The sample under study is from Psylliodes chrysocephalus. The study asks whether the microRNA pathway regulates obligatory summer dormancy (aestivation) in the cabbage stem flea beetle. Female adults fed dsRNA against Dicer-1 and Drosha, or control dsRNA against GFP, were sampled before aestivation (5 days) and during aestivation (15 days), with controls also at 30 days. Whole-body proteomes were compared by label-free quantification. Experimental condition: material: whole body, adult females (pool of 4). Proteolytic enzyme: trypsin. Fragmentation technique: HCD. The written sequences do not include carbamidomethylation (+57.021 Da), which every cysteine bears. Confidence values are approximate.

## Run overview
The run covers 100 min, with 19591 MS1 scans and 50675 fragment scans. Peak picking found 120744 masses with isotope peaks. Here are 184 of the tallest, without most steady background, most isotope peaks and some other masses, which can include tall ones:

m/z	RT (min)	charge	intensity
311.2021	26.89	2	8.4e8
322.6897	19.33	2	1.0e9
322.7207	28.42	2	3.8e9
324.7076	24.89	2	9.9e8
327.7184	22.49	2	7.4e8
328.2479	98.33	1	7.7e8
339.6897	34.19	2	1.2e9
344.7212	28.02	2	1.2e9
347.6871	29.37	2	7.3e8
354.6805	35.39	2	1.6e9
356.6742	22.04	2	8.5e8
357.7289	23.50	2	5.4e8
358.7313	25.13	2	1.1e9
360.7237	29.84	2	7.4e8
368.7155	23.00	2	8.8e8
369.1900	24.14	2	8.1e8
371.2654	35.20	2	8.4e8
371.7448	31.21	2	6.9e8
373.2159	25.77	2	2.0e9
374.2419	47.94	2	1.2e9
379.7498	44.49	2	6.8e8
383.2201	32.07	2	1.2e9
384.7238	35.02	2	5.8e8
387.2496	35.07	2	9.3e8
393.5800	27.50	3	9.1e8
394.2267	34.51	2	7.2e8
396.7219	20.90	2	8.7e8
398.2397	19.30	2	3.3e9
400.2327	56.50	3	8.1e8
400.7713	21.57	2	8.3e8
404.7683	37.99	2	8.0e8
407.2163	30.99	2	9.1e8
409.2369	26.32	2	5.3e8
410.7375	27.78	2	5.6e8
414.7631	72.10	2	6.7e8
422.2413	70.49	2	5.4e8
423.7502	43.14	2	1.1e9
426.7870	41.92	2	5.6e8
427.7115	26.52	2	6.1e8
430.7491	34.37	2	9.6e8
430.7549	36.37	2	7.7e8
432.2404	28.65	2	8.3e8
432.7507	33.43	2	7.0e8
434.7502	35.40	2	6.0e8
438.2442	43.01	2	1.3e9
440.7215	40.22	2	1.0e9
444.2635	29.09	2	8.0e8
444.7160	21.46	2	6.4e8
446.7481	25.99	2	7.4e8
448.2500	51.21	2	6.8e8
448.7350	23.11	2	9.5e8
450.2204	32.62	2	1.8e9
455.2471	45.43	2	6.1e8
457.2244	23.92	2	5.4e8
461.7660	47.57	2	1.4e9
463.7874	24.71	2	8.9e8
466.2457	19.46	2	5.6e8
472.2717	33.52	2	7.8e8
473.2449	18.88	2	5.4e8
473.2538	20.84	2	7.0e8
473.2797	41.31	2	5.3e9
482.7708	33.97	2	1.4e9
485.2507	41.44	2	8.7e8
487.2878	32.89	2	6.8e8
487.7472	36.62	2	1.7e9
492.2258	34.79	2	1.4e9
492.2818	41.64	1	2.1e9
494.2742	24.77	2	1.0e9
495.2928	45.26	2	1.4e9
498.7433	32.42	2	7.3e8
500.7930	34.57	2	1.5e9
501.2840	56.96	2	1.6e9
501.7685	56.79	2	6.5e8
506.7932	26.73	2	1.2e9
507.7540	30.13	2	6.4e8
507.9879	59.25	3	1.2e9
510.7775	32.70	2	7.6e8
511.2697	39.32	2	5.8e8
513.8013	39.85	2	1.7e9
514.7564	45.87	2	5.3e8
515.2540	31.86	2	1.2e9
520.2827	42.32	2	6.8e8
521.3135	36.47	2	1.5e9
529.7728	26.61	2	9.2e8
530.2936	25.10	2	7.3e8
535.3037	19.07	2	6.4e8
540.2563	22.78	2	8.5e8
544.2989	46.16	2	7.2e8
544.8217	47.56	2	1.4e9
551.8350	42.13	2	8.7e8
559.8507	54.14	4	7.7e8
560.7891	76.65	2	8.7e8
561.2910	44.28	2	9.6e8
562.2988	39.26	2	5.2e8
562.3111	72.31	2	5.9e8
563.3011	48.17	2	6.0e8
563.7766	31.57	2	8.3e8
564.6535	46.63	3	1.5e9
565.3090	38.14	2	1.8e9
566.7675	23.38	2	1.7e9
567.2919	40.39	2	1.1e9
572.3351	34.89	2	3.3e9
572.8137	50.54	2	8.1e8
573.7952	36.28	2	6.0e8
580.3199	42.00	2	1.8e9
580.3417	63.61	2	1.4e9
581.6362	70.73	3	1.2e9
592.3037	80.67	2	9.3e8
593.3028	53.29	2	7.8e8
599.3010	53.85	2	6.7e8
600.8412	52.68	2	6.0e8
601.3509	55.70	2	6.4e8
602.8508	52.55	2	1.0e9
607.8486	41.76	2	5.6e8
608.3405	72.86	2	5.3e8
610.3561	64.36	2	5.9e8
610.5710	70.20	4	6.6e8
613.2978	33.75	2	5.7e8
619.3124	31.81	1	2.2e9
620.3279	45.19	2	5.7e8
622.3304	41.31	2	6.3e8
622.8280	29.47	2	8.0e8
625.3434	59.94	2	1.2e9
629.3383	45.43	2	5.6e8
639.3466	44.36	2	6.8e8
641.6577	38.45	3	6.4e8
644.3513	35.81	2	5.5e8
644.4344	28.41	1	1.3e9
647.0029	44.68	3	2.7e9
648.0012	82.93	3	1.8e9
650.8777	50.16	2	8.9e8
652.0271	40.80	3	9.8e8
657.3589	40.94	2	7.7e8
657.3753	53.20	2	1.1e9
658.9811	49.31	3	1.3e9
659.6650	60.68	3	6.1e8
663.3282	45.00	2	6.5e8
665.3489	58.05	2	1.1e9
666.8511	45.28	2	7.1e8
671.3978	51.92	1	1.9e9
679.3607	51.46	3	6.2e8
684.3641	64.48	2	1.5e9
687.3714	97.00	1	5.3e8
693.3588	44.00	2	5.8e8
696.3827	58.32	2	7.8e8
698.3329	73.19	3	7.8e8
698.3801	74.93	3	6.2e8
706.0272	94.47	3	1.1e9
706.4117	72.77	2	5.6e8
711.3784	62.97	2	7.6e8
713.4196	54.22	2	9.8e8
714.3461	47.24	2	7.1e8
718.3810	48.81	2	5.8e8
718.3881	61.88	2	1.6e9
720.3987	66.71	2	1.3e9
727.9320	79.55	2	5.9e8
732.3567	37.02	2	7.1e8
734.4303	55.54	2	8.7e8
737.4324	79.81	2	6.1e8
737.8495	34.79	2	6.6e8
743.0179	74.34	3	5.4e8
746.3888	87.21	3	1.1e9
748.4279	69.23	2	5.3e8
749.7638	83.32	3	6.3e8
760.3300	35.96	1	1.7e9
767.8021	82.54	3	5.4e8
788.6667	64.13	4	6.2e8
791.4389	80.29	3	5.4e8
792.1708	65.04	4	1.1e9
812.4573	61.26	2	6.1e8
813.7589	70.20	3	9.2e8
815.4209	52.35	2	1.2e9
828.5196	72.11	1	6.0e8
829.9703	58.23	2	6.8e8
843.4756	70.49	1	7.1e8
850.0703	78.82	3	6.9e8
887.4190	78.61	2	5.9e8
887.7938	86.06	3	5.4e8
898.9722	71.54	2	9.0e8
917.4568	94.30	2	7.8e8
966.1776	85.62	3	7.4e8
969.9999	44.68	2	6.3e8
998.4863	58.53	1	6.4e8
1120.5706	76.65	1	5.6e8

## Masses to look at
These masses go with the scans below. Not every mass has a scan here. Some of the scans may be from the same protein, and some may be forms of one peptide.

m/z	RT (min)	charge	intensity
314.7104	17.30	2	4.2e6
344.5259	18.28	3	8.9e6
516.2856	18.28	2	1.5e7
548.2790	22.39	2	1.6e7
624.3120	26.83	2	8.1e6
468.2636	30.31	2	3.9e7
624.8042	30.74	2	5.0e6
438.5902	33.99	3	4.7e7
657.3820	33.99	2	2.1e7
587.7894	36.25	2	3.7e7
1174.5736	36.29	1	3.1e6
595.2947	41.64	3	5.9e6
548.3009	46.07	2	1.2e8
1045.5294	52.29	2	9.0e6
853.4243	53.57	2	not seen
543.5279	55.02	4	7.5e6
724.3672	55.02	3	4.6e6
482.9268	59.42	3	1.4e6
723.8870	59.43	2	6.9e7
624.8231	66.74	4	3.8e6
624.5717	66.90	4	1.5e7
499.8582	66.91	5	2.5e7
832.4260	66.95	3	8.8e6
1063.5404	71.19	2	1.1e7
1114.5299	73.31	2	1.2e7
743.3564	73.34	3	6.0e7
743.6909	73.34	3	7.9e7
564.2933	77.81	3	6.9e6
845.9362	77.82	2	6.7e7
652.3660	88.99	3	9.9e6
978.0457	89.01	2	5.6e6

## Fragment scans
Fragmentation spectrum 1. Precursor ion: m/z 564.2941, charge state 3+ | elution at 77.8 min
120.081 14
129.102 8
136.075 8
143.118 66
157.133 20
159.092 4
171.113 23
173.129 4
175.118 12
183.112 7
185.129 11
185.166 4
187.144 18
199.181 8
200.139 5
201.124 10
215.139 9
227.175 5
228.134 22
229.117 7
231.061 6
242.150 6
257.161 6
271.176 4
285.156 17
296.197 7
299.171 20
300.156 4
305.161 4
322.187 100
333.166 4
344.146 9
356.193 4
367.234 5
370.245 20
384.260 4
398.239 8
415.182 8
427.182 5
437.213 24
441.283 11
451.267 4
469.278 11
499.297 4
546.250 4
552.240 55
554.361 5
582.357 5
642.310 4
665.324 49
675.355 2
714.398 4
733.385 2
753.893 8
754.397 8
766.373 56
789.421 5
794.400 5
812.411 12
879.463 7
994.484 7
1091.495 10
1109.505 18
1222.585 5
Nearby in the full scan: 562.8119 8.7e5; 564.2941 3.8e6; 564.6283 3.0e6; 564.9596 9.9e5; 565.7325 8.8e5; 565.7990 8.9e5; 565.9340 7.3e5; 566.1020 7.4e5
Peptide matches:
1) GLGGIAIDDLTLDDFR - 0.99
Peaks accounted for:
  120.081 imm F
  143.118 a2
  157.133 internal IA-28
  171.113 b2
  175.118 y1
  185.129 internal IA
  187.144 internal LT-28
  200.139 a3
  201.124 internal ID-28
  215.139 internal LT
  228.134 b3
  229.117 internal ID
  231.061 internal DD
  242.150 internal GIA
  257.161 a4
  285.156 b4
  299.171 internal GGIA
  300.156 internal AID
  305.161 y2-17
  322.187 y2
  333.166 y5^2
  344.146 internal IDD
  370.245 a5
  398.239 b5
  415.182 internal AIDD
  437.213 y3
  441.283 a6
  451.267 b6-18
  469.278 b6
  546.250 y9-18^2
  552.240 y4
  554.361 a7
  582.357 b7
  665.324 y5
  766.373 y6
  794.400 b9-18
  812.411 b9
  879.463 y7
  994.484 y8
  1091.495 y9-18
  1109.505 y9
  1222.585 y10

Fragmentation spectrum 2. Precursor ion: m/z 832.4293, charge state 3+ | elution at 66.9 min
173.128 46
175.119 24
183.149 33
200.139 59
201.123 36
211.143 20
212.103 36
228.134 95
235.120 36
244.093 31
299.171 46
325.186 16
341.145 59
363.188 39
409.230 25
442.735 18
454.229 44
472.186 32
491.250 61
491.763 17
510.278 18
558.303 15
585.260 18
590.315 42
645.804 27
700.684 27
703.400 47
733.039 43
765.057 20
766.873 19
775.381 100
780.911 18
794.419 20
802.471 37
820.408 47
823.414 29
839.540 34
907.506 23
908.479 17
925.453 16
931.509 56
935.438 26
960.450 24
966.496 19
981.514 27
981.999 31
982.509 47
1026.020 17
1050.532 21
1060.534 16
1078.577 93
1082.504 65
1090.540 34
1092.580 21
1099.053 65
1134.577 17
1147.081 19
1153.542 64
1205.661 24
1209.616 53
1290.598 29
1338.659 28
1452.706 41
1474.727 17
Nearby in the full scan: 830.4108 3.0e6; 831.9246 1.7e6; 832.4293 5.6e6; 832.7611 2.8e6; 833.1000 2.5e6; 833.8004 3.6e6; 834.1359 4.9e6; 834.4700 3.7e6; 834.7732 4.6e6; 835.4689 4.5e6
Peptide matches:
1) NLAPHLDFIALHAFDFYTPHR - 0.99
Peaks accounted for:
  175.119 y1
  200.139 a2
  228.134 b2
  299.171 b3
  409.230 y3
  510.278 y4
  645.804 y10^2
  733.039 y18^3
  780.911 b14^2
  820.408 y6
  925.453 y15^2
  935.438 y7
  981.999 y16^2
  982.509 y16^2+i
  1050.532 y17^2
  1082.504 y8
  1090.540 y18-17^2
  1092.580 b10
  1099.053 y18^2
  1134.577 y19^2
  1153.542 y9
  1205.661 b11
  1290.598 y10
  1474.727 y12

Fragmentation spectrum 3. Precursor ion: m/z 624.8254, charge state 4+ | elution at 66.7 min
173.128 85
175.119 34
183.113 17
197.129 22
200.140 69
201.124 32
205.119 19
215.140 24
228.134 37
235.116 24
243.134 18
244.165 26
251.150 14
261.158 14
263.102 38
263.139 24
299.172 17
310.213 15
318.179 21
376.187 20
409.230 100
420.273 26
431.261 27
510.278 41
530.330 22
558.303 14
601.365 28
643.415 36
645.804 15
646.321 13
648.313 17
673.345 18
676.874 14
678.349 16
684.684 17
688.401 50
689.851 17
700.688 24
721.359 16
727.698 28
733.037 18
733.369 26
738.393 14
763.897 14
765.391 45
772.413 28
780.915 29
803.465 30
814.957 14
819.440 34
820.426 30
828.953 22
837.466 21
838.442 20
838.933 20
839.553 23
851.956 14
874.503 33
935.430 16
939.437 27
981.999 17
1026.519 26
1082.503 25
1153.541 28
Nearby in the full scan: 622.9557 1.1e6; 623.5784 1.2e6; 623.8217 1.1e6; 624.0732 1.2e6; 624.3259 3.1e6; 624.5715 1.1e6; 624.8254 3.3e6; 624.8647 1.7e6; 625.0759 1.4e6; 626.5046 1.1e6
Peptide matches:
1) NLAPHLDFIALHAFDFYTPHR isolated at M+1 - 0.90
Peaks accounted for:
  175.119 y1
  200.140 a2
  205.119 y3^2
  228.134 b2
  299.172 b3
  376.187 internal LDF
  409.230 y3
  510.278 y4
  645.804 y10^2
  673.345 y5
  700.688 y17^3
  733.037 y18^3
  733.369 y18^3+i
  772.413 b14-17^2
  780.915 b14^2
  838.442 b15^2
  935.430 y7
  981.999 y16^2
  1082.503 y8
  1153.541 y9

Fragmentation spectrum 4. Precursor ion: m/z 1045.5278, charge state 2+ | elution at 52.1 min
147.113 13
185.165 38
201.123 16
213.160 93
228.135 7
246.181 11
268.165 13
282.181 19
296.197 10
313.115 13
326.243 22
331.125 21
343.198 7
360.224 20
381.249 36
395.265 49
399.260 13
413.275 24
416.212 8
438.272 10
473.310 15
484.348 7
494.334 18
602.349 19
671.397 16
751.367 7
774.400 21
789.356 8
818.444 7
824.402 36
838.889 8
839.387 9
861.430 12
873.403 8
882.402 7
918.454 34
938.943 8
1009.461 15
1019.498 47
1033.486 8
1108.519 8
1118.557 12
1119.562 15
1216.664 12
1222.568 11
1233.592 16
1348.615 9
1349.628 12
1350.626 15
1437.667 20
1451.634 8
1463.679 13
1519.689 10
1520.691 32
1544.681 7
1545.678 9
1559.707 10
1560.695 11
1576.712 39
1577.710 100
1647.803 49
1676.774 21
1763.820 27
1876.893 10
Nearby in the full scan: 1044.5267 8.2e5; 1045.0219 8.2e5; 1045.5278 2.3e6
Peptide matches:
1) VLLSVGGN(+0.98)DDVTGSGDELNVK isolated at M+1 - 0.70
2) VLLSVGGNDDVTGSGDELNVK isolated at M+2 - 0.20
Peaks accounted for, assuming the first:
  147.113 y1
  185.165 a2
  201.123 internal LS
  213.160 b2
  228.135 internal LN
  246.181 y2
  326.243 b3
  343.198 y3-17
  360.224 y3
  395.265 b4-18
  413.275 b4
  473.310 y4
  494.334 b5-18
  602.349 y5
  774.400 y7
  789.356 y16^2
  838.889 y17^2
  839.387 y17^2+i
  861.430 y8
  873.403 y18-18^2
  882.402 y18^2
  918.454 y9
  938.943 y19^2
  1019.498 y10
  1118.557 y11
  1119.562 y11+i
  1233.592 y12
  1348.615 y13
  1349.628 y13+i
  1350.626 y13+2i
  1520.691 y15
  1559.707 y16-18
  1577.710 y16
  1676.774 y17
  1763.820 y18
  1876.893 y19

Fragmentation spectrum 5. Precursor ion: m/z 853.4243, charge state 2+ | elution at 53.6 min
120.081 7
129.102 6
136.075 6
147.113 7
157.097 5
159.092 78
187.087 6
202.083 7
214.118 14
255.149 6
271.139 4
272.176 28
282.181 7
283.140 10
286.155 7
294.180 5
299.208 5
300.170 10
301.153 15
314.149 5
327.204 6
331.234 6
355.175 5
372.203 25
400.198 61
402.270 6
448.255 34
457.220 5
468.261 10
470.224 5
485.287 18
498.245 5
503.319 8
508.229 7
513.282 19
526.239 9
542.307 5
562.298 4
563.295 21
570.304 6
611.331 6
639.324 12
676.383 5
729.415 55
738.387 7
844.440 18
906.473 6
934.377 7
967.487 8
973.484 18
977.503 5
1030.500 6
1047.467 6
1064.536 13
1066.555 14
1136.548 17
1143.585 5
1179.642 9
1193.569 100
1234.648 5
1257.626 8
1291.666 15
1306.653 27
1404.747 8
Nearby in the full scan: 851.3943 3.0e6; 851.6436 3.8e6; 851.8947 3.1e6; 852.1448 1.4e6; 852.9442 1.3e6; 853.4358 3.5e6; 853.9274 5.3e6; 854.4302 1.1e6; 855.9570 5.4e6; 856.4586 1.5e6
Peptide matches:
1) GGVWIGYEDPETAAIK - 0.99
Peaks accounted for:
  129.102 y1-18
  136.075 imm Y
  147.113 y1
  157.097 internal GV
  159.092 imm W
  214.118 b3
  272.176 internal WI-28
  286.155 internal VW
  300.170 internal WI
  331.234 y3
  372.203 a4
  400.198 b4
  402.270 y4
  470.224 internal PETAA
  485.287 a5
  503.319 y5
  513.282 b5
  542.307 a6
  570.304 b6
  729.415 y7
  844.440 y8
  973.484 y9
  1136.548 y10
  1193.569 y11
  1306.653 y12

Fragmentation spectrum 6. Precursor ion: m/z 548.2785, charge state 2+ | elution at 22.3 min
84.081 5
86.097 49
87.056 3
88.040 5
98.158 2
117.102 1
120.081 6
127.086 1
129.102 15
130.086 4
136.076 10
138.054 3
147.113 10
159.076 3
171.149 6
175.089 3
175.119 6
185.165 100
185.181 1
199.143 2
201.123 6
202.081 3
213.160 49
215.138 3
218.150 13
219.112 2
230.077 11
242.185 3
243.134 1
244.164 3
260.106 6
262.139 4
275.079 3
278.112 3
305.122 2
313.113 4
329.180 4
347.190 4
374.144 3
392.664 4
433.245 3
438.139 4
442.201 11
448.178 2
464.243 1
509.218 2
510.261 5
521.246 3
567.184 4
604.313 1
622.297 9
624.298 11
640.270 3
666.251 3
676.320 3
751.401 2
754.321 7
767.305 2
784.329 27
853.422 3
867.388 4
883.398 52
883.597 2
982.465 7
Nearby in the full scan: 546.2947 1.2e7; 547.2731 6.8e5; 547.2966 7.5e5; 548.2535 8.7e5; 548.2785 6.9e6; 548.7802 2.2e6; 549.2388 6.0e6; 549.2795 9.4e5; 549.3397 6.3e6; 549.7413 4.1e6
Peptide matches:
1) LVVCNYEAK - 0.99
Peaks accounted for:
  84.081 imm K-17
  86.097 imm L/I
  87.056 imm N
  129.102 y1-18
  130.086 y1-17
  136.076 imm Y
  147.113 y1
  171.149 internal VV-28
  185.165 a2
  199.143 internal VV
  201.123 y2-17
  213.160 b2
  218.150 y2
  260.106 internal VC
  275.079 internal CN
  278.112 internal NY
  329.180 y3-18
  347.190 y3
  392.664 y6^2
  442.201 y7^2
  510.261 y4
  567.184 internal CNYE
  624.298 y5
  767.305 y6-17
  784.329 y6
  883.398 y7
  982.465 y8

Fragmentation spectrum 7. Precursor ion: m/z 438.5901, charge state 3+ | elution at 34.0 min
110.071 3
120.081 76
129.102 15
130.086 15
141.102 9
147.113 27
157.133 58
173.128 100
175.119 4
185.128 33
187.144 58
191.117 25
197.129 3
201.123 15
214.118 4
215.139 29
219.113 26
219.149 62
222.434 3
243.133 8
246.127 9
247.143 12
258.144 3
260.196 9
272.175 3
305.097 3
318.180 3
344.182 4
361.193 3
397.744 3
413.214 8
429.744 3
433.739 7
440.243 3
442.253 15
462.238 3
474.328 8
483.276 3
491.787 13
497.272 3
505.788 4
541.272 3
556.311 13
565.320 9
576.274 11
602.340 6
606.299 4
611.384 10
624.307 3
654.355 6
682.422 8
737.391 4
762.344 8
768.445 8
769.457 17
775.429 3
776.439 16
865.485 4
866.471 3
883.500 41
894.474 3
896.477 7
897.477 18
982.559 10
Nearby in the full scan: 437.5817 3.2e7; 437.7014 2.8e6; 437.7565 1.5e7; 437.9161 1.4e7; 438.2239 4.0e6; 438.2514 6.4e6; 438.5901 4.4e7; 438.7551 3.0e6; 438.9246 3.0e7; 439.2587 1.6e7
Peptide matches:
1) LAFVNSAHTLIK - 0.99
Peaks accounted for:
  110.071 imm H
  120.081 imm F
  129.102 y1-18
  130.086 y1-17
  147.113 y1
  157.133 a2
  185.128 b2
  187.144 y3^2
  191.117 internal AF-28
  197.129 internal TL-18
  214.118 internal VN
  215.139 internal TL
  219.113 internal AF
  219.149 internal FV-28
  247.143 internal FV
  260.196 y2
  318.180 internal AFV
  433.739 y8-17^2
  442.253 y8^2
  462.238 b9-18^2
  474.328 y4
  483.276 y9-17^2
  491.787 y9^2
  556.311 y10-18^2
  565.320 y10^2
  611.384 y5
  682.422 y6
  769.457 y7
  865.485 y8-18
  866.471 y8-17
  883.500 y8
  982.559 y9
Another precursor seems to contribute: SITLELIQHEK (3+), giving b2 201.123, y3 413.214, y4 541.272, y5 654.355, y7 896.477

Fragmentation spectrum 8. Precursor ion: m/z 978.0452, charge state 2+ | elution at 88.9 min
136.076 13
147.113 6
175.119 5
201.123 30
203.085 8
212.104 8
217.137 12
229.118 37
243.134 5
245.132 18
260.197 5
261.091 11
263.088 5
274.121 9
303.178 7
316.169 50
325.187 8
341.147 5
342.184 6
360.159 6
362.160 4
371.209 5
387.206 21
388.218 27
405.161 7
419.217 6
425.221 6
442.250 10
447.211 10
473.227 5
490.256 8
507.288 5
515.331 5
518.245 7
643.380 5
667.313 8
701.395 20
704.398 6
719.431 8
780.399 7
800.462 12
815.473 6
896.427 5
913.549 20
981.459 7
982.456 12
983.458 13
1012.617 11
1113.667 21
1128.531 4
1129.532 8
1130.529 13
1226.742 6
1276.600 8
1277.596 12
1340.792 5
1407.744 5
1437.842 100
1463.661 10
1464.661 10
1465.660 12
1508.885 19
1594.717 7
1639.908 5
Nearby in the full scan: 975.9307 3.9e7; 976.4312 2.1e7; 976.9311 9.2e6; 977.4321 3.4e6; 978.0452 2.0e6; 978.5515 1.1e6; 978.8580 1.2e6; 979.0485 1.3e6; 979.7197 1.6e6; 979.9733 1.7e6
Peptide matches:
1) MLAMAPNLTVLVGELVGAR - 0.99
Peaks accounted for:
  175.119 y1
  201.123 internal TV
  203.085 internal AM
  212.104 internal PN
  217.137 a2
  243.134 internal EL
  245.132 b2
  274.121 internal AMA
  303.178 y3
  316.169 b3
  325.187 internal PNL
  387.206 internal LAMA
  419.217 a4
  447.211 b4
  490.256 a5
  515.331 y5
  518.245 b5
  701.395 y7
  719.431 y14^2
  800.462 y8
  913.549 y9
  1012.617 y10
  1113.667 y11
  1226.742 y12
  1340.792 y13
  1437.842 y14
  1508.885 y15
  1639.908 y16

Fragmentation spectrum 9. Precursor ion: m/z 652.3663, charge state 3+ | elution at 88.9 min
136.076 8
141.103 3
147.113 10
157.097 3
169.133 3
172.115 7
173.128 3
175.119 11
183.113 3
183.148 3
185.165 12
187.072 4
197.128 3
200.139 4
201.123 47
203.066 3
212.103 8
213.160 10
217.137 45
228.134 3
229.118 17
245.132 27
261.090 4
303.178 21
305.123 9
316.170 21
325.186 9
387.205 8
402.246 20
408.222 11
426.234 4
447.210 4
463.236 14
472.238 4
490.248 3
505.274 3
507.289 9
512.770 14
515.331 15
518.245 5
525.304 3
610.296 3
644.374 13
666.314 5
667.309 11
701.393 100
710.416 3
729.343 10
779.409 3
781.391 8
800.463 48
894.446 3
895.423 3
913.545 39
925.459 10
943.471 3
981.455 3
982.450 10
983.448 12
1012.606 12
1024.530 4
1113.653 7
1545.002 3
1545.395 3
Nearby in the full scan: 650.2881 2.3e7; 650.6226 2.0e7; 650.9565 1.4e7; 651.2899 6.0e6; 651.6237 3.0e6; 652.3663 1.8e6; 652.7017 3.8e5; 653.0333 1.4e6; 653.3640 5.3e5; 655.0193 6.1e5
The same neutral mass as scan 8, in a different charge state and at about the same time. Recurring here: scan 8's y1, y3, y5, y7, y8, y9, y10 and y11.
Peptide matches:
1) MLAMAPNLTVLVGELVGAR - 0.99
Peaks accounted for:
  157.097 internal VG
  173.128 internal TV-28
  175.119 y1
  183.113 internal TV-18
  185.165 internal VL-28
  187.072 internal GE
  200.139 internal NL-28
  201.123 internal TV
  212.103 internal PN
  213.160 internal VL
  217.137 a2
  228.134 internal NL
  245.132 b2
  303.178 y3
  316.170 b3
  325.186 internal PNL
  387.205 internal LAMA
  402.246 y4
  426.234 internal PNLT
  447.210 b4
  490.248 a5
  515.331 y5
  518.245 b5
  525.304 internal PNLTV
  644.374 y6
  701.393 y7
  710.416 y14-18^2
  729.343 b7
  800.463 y8
  913.545 y9
  925.459 b9-18
  943.471 b9
  1012.606 y10
  1024.530 b10-18
  1113.653 y11

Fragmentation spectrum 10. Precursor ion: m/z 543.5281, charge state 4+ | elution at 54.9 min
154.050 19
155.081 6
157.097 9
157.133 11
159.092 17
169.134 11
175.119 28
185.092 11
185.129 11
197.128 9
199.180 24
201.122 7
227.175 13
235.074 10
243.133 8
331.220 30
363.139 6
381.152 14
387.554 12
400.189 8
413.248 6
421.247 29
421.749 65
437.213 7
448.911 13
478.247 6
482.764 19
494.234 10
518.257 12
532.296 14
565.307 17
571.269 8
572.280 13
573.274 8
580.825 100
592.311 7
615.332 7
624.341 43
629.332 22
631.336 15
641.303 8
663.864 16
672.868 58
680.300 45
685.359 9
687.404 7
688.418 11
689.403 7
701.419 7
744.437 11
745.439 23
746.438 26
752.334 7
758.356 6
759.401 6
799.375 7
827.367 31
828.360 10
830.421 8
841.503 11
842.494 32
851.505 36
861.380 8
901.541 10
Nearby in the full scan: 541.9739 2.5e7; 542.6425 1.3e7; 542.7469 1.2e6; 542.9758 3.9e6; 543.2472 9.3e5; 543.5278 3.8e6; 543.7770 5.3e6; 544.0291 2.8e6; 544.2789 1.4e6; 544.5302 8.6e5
Peptide matches:
1) NEHLADFPSPVYELIDRR - 0.99
Peaks accounted for:
  157.097 internal PS-28
  157.133 internal LA-28
  169.134 internal PV-28
  175.119 y1
  185.092 internal PS
  185.129 internal LA
  197.128 internal PV
  199.180 internal LI-28
  227.175 internal LI
  243.133 internal EL
  331.220 y2
  363.139 b3-18
  381.152 b3
  387.554 y9^3
  437.213 internal HLAD
  448.911 y11^3
  482.764 y7^2
  494.234 b4
  532.296 y8^2
  580.825 y9^2
  615.332 y10-18^2
  624.341 y10^2
  663.864 y11-18^2
  672.868 y11^2
  680.300 b6
  799.375 a7
  827.367 b7
  830.421 y14-18^2

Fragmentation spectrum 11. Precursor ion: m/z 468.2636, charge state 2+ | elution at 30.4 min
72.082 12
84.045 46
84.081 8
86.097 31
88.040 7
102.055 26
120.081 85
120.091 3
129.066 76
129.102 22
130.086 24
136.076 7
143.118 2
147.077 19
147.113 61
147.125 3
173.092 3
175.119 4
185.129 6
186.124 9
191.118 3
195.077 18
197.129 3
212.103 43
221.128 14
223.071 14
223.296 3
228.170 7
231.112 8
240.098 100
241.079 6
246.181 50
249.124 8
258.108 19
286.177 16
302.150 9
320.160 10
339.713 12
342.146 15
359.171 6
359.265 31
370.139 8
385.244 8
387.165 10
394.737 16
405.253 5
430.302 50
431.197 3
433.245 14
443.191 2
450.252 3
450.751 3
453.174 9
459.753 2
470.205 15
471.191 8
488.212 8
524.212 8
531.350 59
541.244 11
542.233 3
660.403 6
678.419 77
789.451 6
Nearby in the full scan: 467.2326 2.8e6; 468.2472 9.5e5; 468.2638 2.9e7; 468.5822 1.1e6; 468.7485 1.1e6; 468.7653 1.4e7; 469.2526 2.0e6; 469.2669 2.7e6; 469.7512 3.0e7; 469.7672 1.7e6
Peptide matches:
1) EQFTALVK - 0.98
Peaks accounted for:
  72.082 imm V
  84.045 imm E-18
  84.081 imm K-17
  86.097 imm L/I
  102.055 a1
  120.081 imm F
  129.102 y1-18
  130.086 y1-17
  147.113 y1
  173.092 internal TA
  185.129 internal AL
  221.128 internal FT-28
  228.170 y2-18
  231.112 internal FT-18
  240.098 b2-18
  241.079 b2-17
  246.181 y2
  249.124 internal FT
  258.108 b2
  286.177 internal TAL
  302.150 internal FTA-18
  320.160 internal FTA
  339.713 y6^2
  359.265 y3
  385.244 internal TALV
  387.165 b3-18
  394.737 y7-18^2
  430.302 y4
  433.245 internal FTAL
  459.753 parent-17^2
  488.212 b4-18
  531.350 y5
  660.403 y6-18
  678.419 y6
  789.451 y7-17

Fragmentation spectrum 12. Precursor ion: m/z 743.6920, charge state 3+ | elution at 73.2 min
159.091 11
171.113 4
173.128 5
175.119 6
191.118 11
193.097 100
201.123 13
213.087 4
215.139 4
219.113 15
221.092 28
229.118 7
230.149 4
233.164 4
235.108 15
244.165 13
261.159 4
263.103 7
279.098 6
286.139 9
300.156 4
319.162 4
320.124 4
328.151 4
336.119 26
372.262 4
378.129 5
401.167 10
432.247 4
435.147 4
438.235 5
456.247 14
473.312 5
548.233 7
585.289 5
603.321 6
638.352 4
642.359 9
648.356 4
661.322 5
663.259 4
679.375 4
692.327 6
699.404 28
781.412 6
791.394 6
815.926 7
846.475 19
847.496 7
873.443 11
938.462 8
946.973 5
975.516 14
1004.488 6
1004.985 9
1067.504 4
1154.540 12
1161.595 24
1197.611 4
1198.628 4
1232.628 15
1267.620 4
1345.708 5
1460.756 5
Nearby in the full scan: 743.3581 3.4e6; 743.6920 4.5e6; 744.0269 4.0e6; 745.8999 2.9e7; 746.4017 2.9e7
Peptide matches:
1) GYDFDGLDLAWEFPETKPK isolated at M+1 - 0.99
Peaks accounted for:
  159.091 imm W
  171.113 internal GL
  193.097 a2
  201.123 internal LD-28
  221.092 b2
  229.118 internal LD
  230.149 internal TK
  235.108 internal DF-28
  244.165 y2
  263.103 internal DF
  279.098 internal YD
  286.139 internal DGL
  300.156 internal DLA
  320.124 internal FDG
  328.151 internal PET
  336.119 b3
  372.262 y3
  378.129 internal DFD
  401.167 internal DGLD
  456.247 internal PETK
  473.312 y4
  699.404 y6
  815.926 y14^2
  846.475 y7
  873.443 y15^2
  938.462 y16-17^2
  946.973 y16^2
  975.516 y8
  1004.488 y17^2
  1004.985 y17^2+i
  1161.595 y9
  1232.628 y10
  1345.708 y11
  1460.756 y12

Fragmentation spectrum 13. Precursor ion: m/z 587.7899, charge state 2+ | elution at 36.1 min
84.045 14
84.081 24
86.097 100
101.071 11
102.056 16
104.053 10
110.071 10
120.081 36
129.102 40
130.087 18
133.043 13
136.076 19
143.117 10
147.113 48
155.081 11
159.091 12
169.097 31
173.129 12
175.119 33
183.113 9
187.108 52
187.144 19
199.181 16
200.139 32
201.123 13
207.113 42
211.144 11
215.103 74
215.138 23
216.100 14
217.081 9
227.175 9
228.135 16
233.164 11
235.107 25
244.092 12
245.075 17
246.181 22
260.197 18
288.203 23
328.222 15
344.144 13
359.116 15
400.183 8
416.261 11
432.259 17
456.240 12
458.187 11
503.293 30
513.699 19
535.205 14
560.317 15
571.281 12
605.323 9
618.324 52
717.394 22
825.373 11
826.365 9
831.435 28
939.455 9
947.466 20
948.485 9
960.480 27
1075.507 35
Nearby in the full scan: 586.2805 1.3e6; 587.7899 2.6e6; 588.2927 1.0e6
Peptide matches:
1) VDENVDAWVK - 0.99
Peaks accounted for:
  84.045 imm E-18
  84.081 imm K-17
  102.056 imm E
  129.102 y1-18
  130.087 y1-17
  147.113 y1
  159.091 imm W
  187.108 a2
  215.103 b2
  246.181 y2
  344.144 b3
  400.183 internal NVDA
  432.259 y3
  458.187 b4
  503.293 y4
  618.324 y5
  717.394 y6
  831.435 y7
  960.480 y8
  1075.507 y9

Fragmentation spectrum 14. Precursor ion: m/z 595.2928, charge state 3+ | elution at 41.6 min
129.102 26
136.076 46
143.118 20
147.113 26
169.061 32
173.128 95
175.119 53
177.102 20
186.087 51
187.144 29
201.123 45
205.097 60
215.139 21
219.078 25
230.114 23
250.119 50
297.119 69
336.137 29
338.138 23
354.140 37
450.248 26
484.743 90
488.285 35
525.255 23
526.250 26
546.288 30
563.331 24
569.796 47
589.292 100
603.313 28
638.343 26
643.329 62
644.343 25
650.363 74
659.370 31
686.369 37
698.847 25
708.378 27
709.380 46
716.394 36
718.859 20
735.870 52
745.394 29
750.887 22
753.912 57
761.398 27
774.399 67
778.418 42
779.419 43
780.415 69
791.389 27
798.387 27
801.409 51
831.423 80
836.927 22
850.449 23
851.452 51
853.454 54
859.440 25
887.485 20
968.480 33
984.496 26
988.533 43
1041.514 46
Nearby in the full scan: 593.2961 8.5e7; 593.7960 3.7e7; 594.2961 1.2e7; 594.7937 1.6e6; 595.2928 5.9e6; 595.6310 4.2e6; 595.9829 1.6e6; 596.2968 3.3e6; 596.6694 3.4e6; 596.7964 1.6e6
Peptide matches:
1) QGQGQFGLHDLDEAIR - 0.90
Peaks accounted for:
  169.061 b2-17
  175.119 y1
  186.087 b2
  297.119 b3-17
  354.140 b4-17
  484.743 y8^2
  488.285 y4
  569.796 y10^2
  589.292 parent-18^3
  603.313 y5
  643.329 y11^2
  698.847 y12-17^2
  716.394 y6
  735.870 y13^2
  791.389 y14-17^2
  798.387 b8-18
  831.423 y7
  968.480 y8

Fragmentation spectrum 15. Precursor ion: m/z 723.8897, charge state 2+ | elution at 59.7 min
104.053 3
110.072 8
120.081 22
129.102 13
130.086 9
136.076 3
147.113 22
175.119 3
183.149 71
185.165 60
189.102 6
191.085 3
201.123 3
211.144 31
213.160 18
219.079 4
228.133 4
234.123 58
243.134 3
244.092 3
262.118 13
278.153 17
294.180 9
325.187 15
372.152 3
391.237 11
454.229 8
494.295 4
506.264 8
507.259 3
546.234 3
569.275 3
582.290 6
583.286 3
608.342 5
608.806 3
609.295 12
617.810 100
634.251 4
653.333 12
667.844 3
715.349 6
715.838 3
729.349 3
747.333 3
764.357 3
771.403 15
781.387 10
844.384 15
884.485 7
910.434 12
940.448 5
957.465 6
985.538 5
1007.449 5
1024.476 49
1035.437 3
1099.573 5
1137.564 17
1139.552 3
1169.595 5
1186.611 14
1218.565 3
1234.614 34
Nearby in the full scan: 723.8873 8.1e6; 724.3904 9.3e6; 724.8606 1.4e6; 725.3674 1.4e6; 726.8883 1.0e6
Peptide matches:
1) LVPLNEQFDIMK - 0.99
Peaks accounted for:
  104.053 imm M
  120.081 imm F
  129.102 y1-18
  130.086 y1-17
  147.113 y1
  183.149 internal PL-28
  185.165 a2
  211.144 internal PL
  213.160 b2
  228.133 internal LN
  244.092 internal NE
  278.153 y2
  325.187 internal PLN
  372.152 internal NEQ
  391.237 y3
  454.229 internal PLNE
  506.264 y4
  582.290 internal PLNEQ
  608.806 y10-18^2
  609.295 y10-17^2
  617.810 y10^2
  653.333 y5
  764.357 y6-17
  781.387 y6
  910.434 y7
  1007.449 y8-17
  1024.476 y8
  1137.564 y9
  1234.614 y10

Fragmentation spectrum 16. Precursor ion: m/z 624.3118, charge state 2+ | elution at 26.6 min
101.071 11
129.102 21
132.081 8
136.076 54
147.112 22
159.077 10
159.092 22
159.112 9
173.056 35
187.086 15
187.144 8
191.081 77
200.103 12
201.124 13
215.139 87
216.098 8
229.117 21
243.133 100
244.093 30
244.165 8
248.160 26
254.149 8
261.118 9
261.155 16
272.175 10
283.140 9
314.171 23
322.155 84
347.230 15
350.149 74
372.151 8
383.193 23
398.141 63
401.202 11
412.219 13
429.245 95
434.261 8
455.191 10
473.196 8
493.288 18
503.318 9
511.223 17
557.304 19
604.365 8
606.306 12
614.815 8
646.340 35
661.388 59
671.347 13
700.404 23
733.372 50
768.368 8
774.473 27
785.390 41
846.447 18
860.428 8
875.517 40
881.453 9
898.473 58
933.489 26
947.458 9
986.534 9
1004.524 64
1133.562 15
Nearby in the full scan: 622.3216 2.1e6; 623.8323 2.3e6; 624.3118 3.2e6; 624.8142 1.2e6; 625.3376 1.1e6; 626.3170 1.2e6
Peptide matches:
1) YWLNNGAPANK - 0.99
Peaks accounted for:
  129.102 y1-18
  136.076 imm Y
  147.112 y1
  159.092 imm W
  261.155 y2
  283.140 internal PAN
  322.155 a2
  350.149 b2
  412.219 y4-17
  429.245 y4
  557.304 y6
  671.347 y7
  768.368 y8-17
  785.390 y8
  881.453 y9-17
  898.473 y9
Another precursor seems to contribute: IEASISPDTVSK (2+), giving b2 243.133, b3 314.171, b4 401.202, y4 434.261, y6 646.340, y7 733.372, y9 933.489, y10 1004.524, y11 1133.562

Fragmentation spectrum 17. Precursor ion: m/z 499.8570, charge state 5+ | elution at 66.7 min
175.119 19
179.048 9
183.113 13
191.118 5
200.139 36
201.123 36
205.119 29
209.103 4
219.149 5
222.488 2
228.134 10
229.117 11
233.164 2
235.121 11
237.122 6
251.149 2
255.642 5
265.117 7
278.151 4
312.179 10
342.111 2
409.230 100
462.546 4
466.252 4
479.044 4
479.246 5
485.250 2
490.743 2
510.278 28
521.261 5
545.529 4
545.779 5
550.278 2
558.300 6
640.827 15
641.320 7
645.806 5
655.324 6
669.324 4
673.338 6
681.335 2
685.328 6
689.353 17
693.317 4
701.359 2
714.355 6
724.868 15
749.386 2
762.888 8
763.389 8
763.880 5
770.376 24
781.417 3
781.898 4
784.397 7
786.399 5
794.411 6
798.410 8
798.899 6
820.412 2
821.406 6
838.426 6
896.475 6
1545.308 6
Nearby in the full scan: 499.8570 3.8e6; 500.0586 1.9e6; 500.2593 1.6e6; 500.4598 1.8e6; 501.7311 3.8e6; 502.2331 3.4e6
The same neutral mass as scan 2, in a different charge state and at about the same time. The peaks in common include scan 2's b2, y1, y3, y4, y6 and y10^2.
Peptide matches:
1) NLAPHLDFIALHAFDFYTPHR - 0.90
Peaks accounted for:
  175.119 y1
  200.139 a2
  201.123 internal LD-28
  205.119 y3^2
  209.103 internal HA
  228.134 b2
  229.117 internal LD
  235.121 internal PH
  237.122 internal YT-28
  251.149 internal HL
  255.642 y4^2
  265.117 internal YT
  312.179 y2
  409.230 y3
  510.278 y4
  645.806 y10^2
  655.324 y5-18
  673.338 y5
  794.411 y13^2
  820.412 y6
  838.426 b15^2

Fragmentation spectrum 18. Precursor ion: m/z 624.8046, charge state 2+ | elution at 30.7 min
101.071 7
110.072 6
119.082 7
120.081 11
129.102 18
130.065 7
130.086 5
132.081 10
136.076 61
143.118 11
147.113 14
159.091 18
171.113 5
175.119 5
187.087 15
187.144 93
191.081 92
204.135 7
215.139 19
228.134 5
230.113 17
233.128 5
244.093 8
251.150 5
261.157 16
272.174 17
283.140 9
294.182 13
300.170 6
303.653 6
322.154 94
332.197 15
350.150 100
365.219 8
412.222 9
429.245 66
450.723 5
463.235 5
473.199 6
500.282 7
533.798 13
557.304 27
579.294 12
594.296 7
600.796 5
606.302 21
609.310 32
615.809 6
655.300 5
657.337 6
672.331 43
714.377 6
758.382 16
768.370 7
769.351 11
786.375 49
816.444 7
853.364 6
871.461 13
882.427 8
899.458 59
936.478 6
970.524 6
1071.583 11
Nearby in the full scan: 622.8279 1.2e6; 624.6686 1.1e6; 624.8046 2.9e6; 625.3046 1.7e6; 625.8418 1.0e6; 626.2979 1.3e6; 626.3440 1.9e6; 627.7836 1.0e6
Compared with scan 16, this peptide measures about 0.99 Da heavier. Recurring here: scan 16's b2, y1, y2, y4 and y6. Shifted by that mass: scan 16's y7 to 672.331, y8 to 786.375, y9 to 899.458.
Peptide matches:
1) YWLNN(+0.98)GAPANK - 0.99
Peaks accounted for:
  129.102 y1-18
  130.086 y1-17
  136.076 imm Y
  147.113 y1
  159.091 imm W
  228.134 internal LN
  244.093 internal N(+0.98)GA
  261.157 y2
  272.174 internal WL-28
  283.140 internal PAN
  300.170 internal WL
  322.154 a2
  332.197 y3
  350.150 b2
  412.222 y4-17
  429.245 y4
  463.235 b3
  500.282 y5
  557.304 y6
  655.300 y7-17
  672.331 y7
  769.351 y8-17
  786.375 y8
  882.427 y9-17
  899.458 y9

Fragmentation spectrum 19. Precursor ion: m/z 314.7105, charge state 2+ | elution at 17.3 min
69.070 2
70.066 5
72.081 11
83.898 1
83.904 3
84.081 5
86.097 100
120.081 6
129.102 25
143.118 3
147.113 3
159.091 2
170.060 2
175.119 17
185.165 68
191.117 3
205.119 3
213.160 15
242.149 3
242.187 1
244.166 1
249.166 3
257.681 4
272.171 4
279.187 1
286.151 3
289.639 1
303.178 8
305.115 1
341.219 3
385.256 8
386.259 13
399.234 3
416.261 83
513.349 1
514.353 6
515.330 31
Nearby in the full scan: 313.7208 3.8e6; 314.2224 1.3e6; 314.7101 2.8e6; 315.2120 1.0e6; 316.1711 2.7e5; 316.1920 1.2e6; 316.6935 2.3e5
Peptide matches: no reliable match

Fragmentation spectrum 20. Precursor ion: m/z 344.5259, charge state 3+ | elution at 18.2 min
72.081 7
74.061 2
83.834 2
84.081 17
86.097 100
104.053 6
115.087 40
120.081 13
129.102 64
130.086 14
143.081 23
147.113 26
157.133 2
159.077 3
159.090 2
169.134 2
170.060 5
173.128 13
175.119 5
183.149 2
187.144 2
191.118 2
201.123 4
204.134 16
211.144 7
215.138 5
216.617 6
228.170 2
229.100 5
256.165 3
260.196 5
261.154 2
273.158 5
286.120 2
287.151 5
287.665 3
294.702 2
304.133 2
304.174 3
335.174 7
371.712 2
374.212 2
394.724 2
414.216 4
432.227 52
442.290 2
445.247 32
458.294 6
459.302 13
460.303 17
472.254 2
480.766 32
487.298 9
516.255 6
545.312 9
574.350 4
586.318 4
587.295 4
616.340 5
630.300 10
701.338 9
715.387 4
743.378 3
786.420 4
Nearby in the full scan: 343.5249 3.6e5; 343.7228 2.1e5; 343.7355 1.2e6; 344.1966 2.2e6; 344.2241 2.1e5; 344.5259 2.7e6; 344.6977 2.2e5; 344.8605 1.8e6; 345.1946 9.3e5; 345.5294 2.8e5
Peptide matches:
1) AAFRPDNLK - 0.99
Peaks accounted for:
  74.061 y1^2
  84.081 imm K-17
  86.097 imm L/I
  115.087 a2
  120.081 imm F
  129.102 y1-18
  130.086 y1-17
  143.081 b2
  147.113 y1
  260.196 y2
  304.174 internal FR
  371.712 y6^2
  445.247 y7^2
  472.254 y8-17^2
  480.766 y8^2
  516.255 internal FRPD
  586.318 y5

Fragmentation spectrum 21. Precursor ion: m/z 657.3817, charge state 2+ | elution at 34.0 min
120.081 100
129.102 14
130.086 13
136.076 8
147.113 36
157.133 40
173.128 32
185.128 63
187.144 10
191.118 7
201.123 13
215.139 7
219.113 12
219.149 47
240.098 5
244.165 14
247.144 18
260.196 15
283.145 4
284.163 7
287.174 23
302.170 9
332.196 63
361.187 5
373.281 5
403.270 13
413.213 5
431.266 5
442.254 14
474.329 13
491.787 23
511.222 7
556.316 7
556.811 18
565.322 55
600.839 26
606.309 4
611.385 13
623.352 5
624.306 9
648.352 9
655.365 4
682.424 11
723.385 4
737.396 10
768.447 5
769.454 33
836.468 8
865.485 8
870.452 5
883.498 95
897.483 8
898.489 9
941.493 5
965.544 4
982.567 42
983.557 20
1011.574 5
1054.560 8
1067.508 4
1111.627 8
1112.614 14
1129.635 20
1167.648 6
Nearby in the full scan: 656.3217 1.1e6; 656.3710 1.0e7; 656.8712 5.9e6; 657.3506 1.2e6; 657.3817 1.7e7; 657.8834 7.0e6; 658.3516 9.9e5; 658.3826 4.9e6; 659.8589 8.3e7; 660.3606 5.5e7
The same neutral mass as scan 7, in a different charge state and at about the same time. Recurring here: scan 7's y5, y6, y7, y8, y8^2, y9, y9^2 and y10^2.
Peptide matches:
1) LAFVNSAHTLIK - 0.99
Peaks accounted for:
  120.081 imm F
  129.102 y1-18
  130.086 y1-17
  147.113 y1
  157.133 a2
  185.128 b2
  187.144 internal TL-28
  191.118 internal AF-28
  215.139 internal TL
  219.113 internal AF
  219.149 internal FV-28
  247.144 internal FV
  260.196 y2
  332.196 b3
  361.187 internal FVN
  373.281 y3
  403.270 a4
  431.266 b4
  442.254 y8^2
  474.329 y4
  491.787 y9^2
  556.316 y10-18^2
  556.811 y10-17^2
  565.322 y10^2
  600.839 y11^2
  611.385 y5
  682.424 y6
  769.454 y7
  865.485 y8-18
  883.498 y8
  965.544 y9-17
  982.567 y9
  1054.560 b10
  1111.627 y10-18
  1112.614 y10-17
  1129.635 y10
  1167.648 b11

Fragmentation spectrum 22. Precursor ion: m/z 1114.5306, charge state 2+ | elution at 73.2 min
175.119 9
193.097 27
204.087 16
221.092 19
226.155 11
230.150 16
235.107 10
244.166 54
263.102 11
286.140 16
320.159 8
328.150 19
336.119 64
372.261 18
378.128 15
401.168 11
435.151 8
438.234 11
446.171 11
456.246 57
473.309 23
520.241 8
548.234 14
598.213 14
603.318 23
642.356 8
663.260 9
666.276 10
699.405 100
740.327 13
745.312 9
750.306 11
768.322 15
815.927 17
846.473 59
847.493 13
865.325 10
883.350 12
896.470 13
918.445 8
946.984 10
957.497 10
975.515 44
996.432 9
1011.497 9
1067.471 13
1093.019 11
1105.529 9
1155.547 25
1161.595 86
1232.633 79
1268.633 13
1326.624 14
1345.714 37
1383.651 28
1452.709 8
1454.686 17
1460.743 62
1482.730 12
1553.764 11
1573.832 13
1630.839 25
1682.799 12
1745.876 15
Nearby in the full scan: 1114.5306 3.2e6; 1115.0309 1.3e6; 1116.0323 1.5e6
Peptide matches:
1) GYDFDGLDLAWEFPETKPK - 0.99
Peaks accounted for:
  193.097 a2
  221.092 b2
  226.155 y2-18
  230.150 internal TK
  235.107 internal DF-28
  244.166 y2
  263.102 internal DF
  286.140 internal DGL
  328.150 internal PET
  336.119 b3
  372.261 y3
  378.128 internal DFD
  401.168 internal DGLD
  435.151 internal DFDG
  456.246 internal PETK
  473.309 y4
  598.213 b5
  699.405 y6
  740.327 a7
  750.306 b7-18
  768.322 b7
  815.927 y14^2
  846.473 y7
  883.350 b8
  946.984 y16^2
  957.497 y8-18
  975.515 y8
  996.432 b9
  1067.471 b10
  1105.529 parent-18^2
  1161.595 y9
  1232.633 y10
  1345.714 y11
  1460.743 y12
  1573.832 y13
  1630.839 y14
  1745.876 y15

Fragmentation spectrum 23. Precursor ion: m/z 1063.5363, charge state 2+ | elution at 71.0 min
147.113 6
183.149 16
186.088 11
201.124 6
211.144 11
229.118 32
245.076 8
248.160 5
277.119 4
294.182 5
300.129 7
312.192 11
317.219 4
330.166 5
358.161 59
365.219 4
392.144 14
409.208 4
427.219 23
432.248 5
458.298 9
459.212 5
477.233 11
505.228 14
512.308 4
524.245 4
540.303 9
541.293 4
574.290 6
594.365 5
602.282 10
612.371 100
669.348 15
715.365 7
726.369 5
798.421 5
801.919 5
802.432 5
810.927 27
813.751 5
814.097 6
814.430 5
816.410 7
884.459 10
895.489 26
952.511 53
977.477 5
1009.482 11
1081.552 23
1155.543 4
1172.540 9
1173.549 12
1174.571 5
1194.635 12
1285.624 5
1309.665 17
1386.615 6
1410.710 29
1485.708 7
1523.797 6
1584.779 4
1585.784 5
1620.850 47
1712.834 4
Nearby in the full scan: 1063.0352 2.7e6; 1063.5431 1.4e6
Peptide matches:
1) IDEFPITDLEGPGEPGPLTK isolated at M+1 - 0.99
Peaks accounted for:
  147.113 y1
  183.149 internal PI-28
  201.124 a2
  211.144 internal PI
  229.118 b2
  245.076 internal DE
  248.160 y2
  277.119 internal EF
  294.182 internal PIT-18
  312.192 internal PIT
  330.166 a3
  358.161 b3
  365.219 internal PGPL
  392.144 internal DEF
  427.219 internal PITD
  458.298 y4
  477.233 a4
  505.228 b4
  540.303 internal PITDL
  574.290 a5
  594.365 y6-18
  602.282 b5
  612.371 y6
  669.348 internal PITDLE
  715.365 b6
  801.919 y16-18^2
  810.927 y16^2
  816.410 b7
  884.459 y17^2
  895.489 y9
  952.511 y10
  1081.552 y11
  1194.635 y12
  1309.665 y13
  1410.710 y14
  1523.797 y15
  1620.850 y16

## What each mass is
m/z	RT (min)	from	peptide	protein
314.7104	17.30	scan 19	no label	-
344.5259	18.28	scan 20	AAFRPDNLK	GH18 domain-containing protein (A0A9P0D8C6)
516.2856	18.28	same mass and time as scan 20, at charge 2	AAFRPDNLK	GH18 domain-containing protein (A0A9P0D8C6)
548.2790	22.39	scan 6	LVVCNYEAK	GH18 domain-containing protein (A0A9P0D8C6)
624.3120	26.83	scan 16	YWLNNGAPANK	GH18 domain-containing protein (A0A9P0D8C6)
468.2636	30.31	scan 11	EQFTALVK	GH18 domain-containing protein (A0A9P0D8C6)
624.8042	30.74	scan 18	YWLNN(+0.98)GAPANK	GH18 domain-containing protein (A0A9P0D8C6)
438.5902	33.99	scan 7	LAFVNSAHTLIK	GH18 domain-containing protein (A0A9P0D8C6)
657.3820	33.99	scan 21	LAFVNSAHTLIK	GH18 domain-containing protein (A0A9P0D8C6)
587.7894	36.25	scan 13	VDENVDAWVK	GH18 domain-containing protein (A0A9P0D8C6)
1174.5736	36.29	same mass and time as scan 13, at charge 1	VDENVDAWVK	GH18 domain-containing protein (A0A9P0D8C6)
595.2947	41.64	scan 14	QGQGQFGLHDLDEAIR	GH18 domain-containing protein (A0A9P0D8C6)
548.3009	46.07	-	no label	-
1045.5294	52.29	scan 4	VLLSVGGN(+0.98)DDVTGSGDELNVK isolated at M+1 (uncertain)	GH18 domain-containing protein (A0A9P0D8C6)
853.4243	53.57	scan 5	GGVWIGYEDPETAAIK	GH18 domain-containing protein (A0A9P0D8C6)
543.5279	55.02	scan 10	NEHLADFPSPVYELIDRR	GH18 domain-containing protein (A0A9P0D8C6)
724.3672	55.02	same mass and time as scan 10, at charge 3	NEHLADFPSPVYELIDRR	GH18 domain-containing protein (A0A9P0D8C6)
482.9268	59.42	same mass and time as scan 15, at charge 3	LVPLNEQFDIMK	GH18 domain-containing protein (A0A9P0D8C6)
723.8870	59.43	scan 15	LVPLNEQFDIMK	GH18 domain-containing protein (A0A9P0D8C6)
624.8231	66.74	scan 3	NLAPHLDFIALHAFDFYTPHR isolated at M+1	GH18 domain-containing protein (A0A9P0D8C6)
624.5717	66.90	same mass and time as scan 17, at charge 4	NLAPHLDFIALHAFDFYTPHR	GH18 domain-containing protein (A0A9P0D8C6)
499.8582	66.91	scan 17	NLAPHLDFIALHAFDFYTPHR	GH18 domain-containing protein (A0A9P0D8C6)
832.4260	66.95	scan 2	NLAPHLDFIALHAFDFYTPHR	GH18 domain-containing protein (A0A9P0D8C6)
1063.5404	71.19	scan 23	IDEFPITDLEGPGEPGPLTK isolated at M+1	GH18 domain-containing protein (A0A9P0D8C6)
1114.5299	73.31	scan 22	GYDFDGLDLAWEFPETKPK	GH18 domain-containing protein (A0A9P0D8C6)
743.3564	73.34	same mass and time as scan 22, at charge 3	GYDFDGLDLAWEFPETKPK	GH18 domain-containing protein (A0A9P0D8C6)
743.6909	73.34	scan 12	GYDFDGLDLAWEFPETKPK isolated at M+1	GH18 domain-containing protein (A0A9P0D8C6)
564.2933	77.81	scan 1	GLGGIAIDDLTLDDFR	GH18 domain-containing protein (A0A9P0D8C6)
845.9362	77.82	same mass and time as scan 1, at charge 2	GLGGIAIDDLTLDDFR	GH18 domain-containing protein (A0A9P0D8C6)
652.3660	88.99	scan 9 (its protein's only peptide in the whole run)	MLAMAPNLTVLVGELVGAR	Nucleolar protein 58 (A0A9P0CII8) (rests on one peptide)
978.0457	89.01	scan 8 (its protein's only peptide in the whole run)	MLAMAPNLTVLVGELVGAR	Nucleolar protein 58 (A0A9P0CII8) (rests on one peptide)

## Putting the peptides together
- Scans 1, 2, 3, 4, 5, 6, 7, 10, 11, 12, 13, 14, 15, 16, 17, 18, 20, 21, 22 and 23: 15 peptides of GH18 domain-containing protein (PSYICH_LOCUS14919, A0A9P0D8C6). These scans cover residues 22-30, 35-50, 69-80, 98-118, 130-160, 192-199, 203-211, 230-289, 309-328, 376-391 and 399-414 of its 432 residues.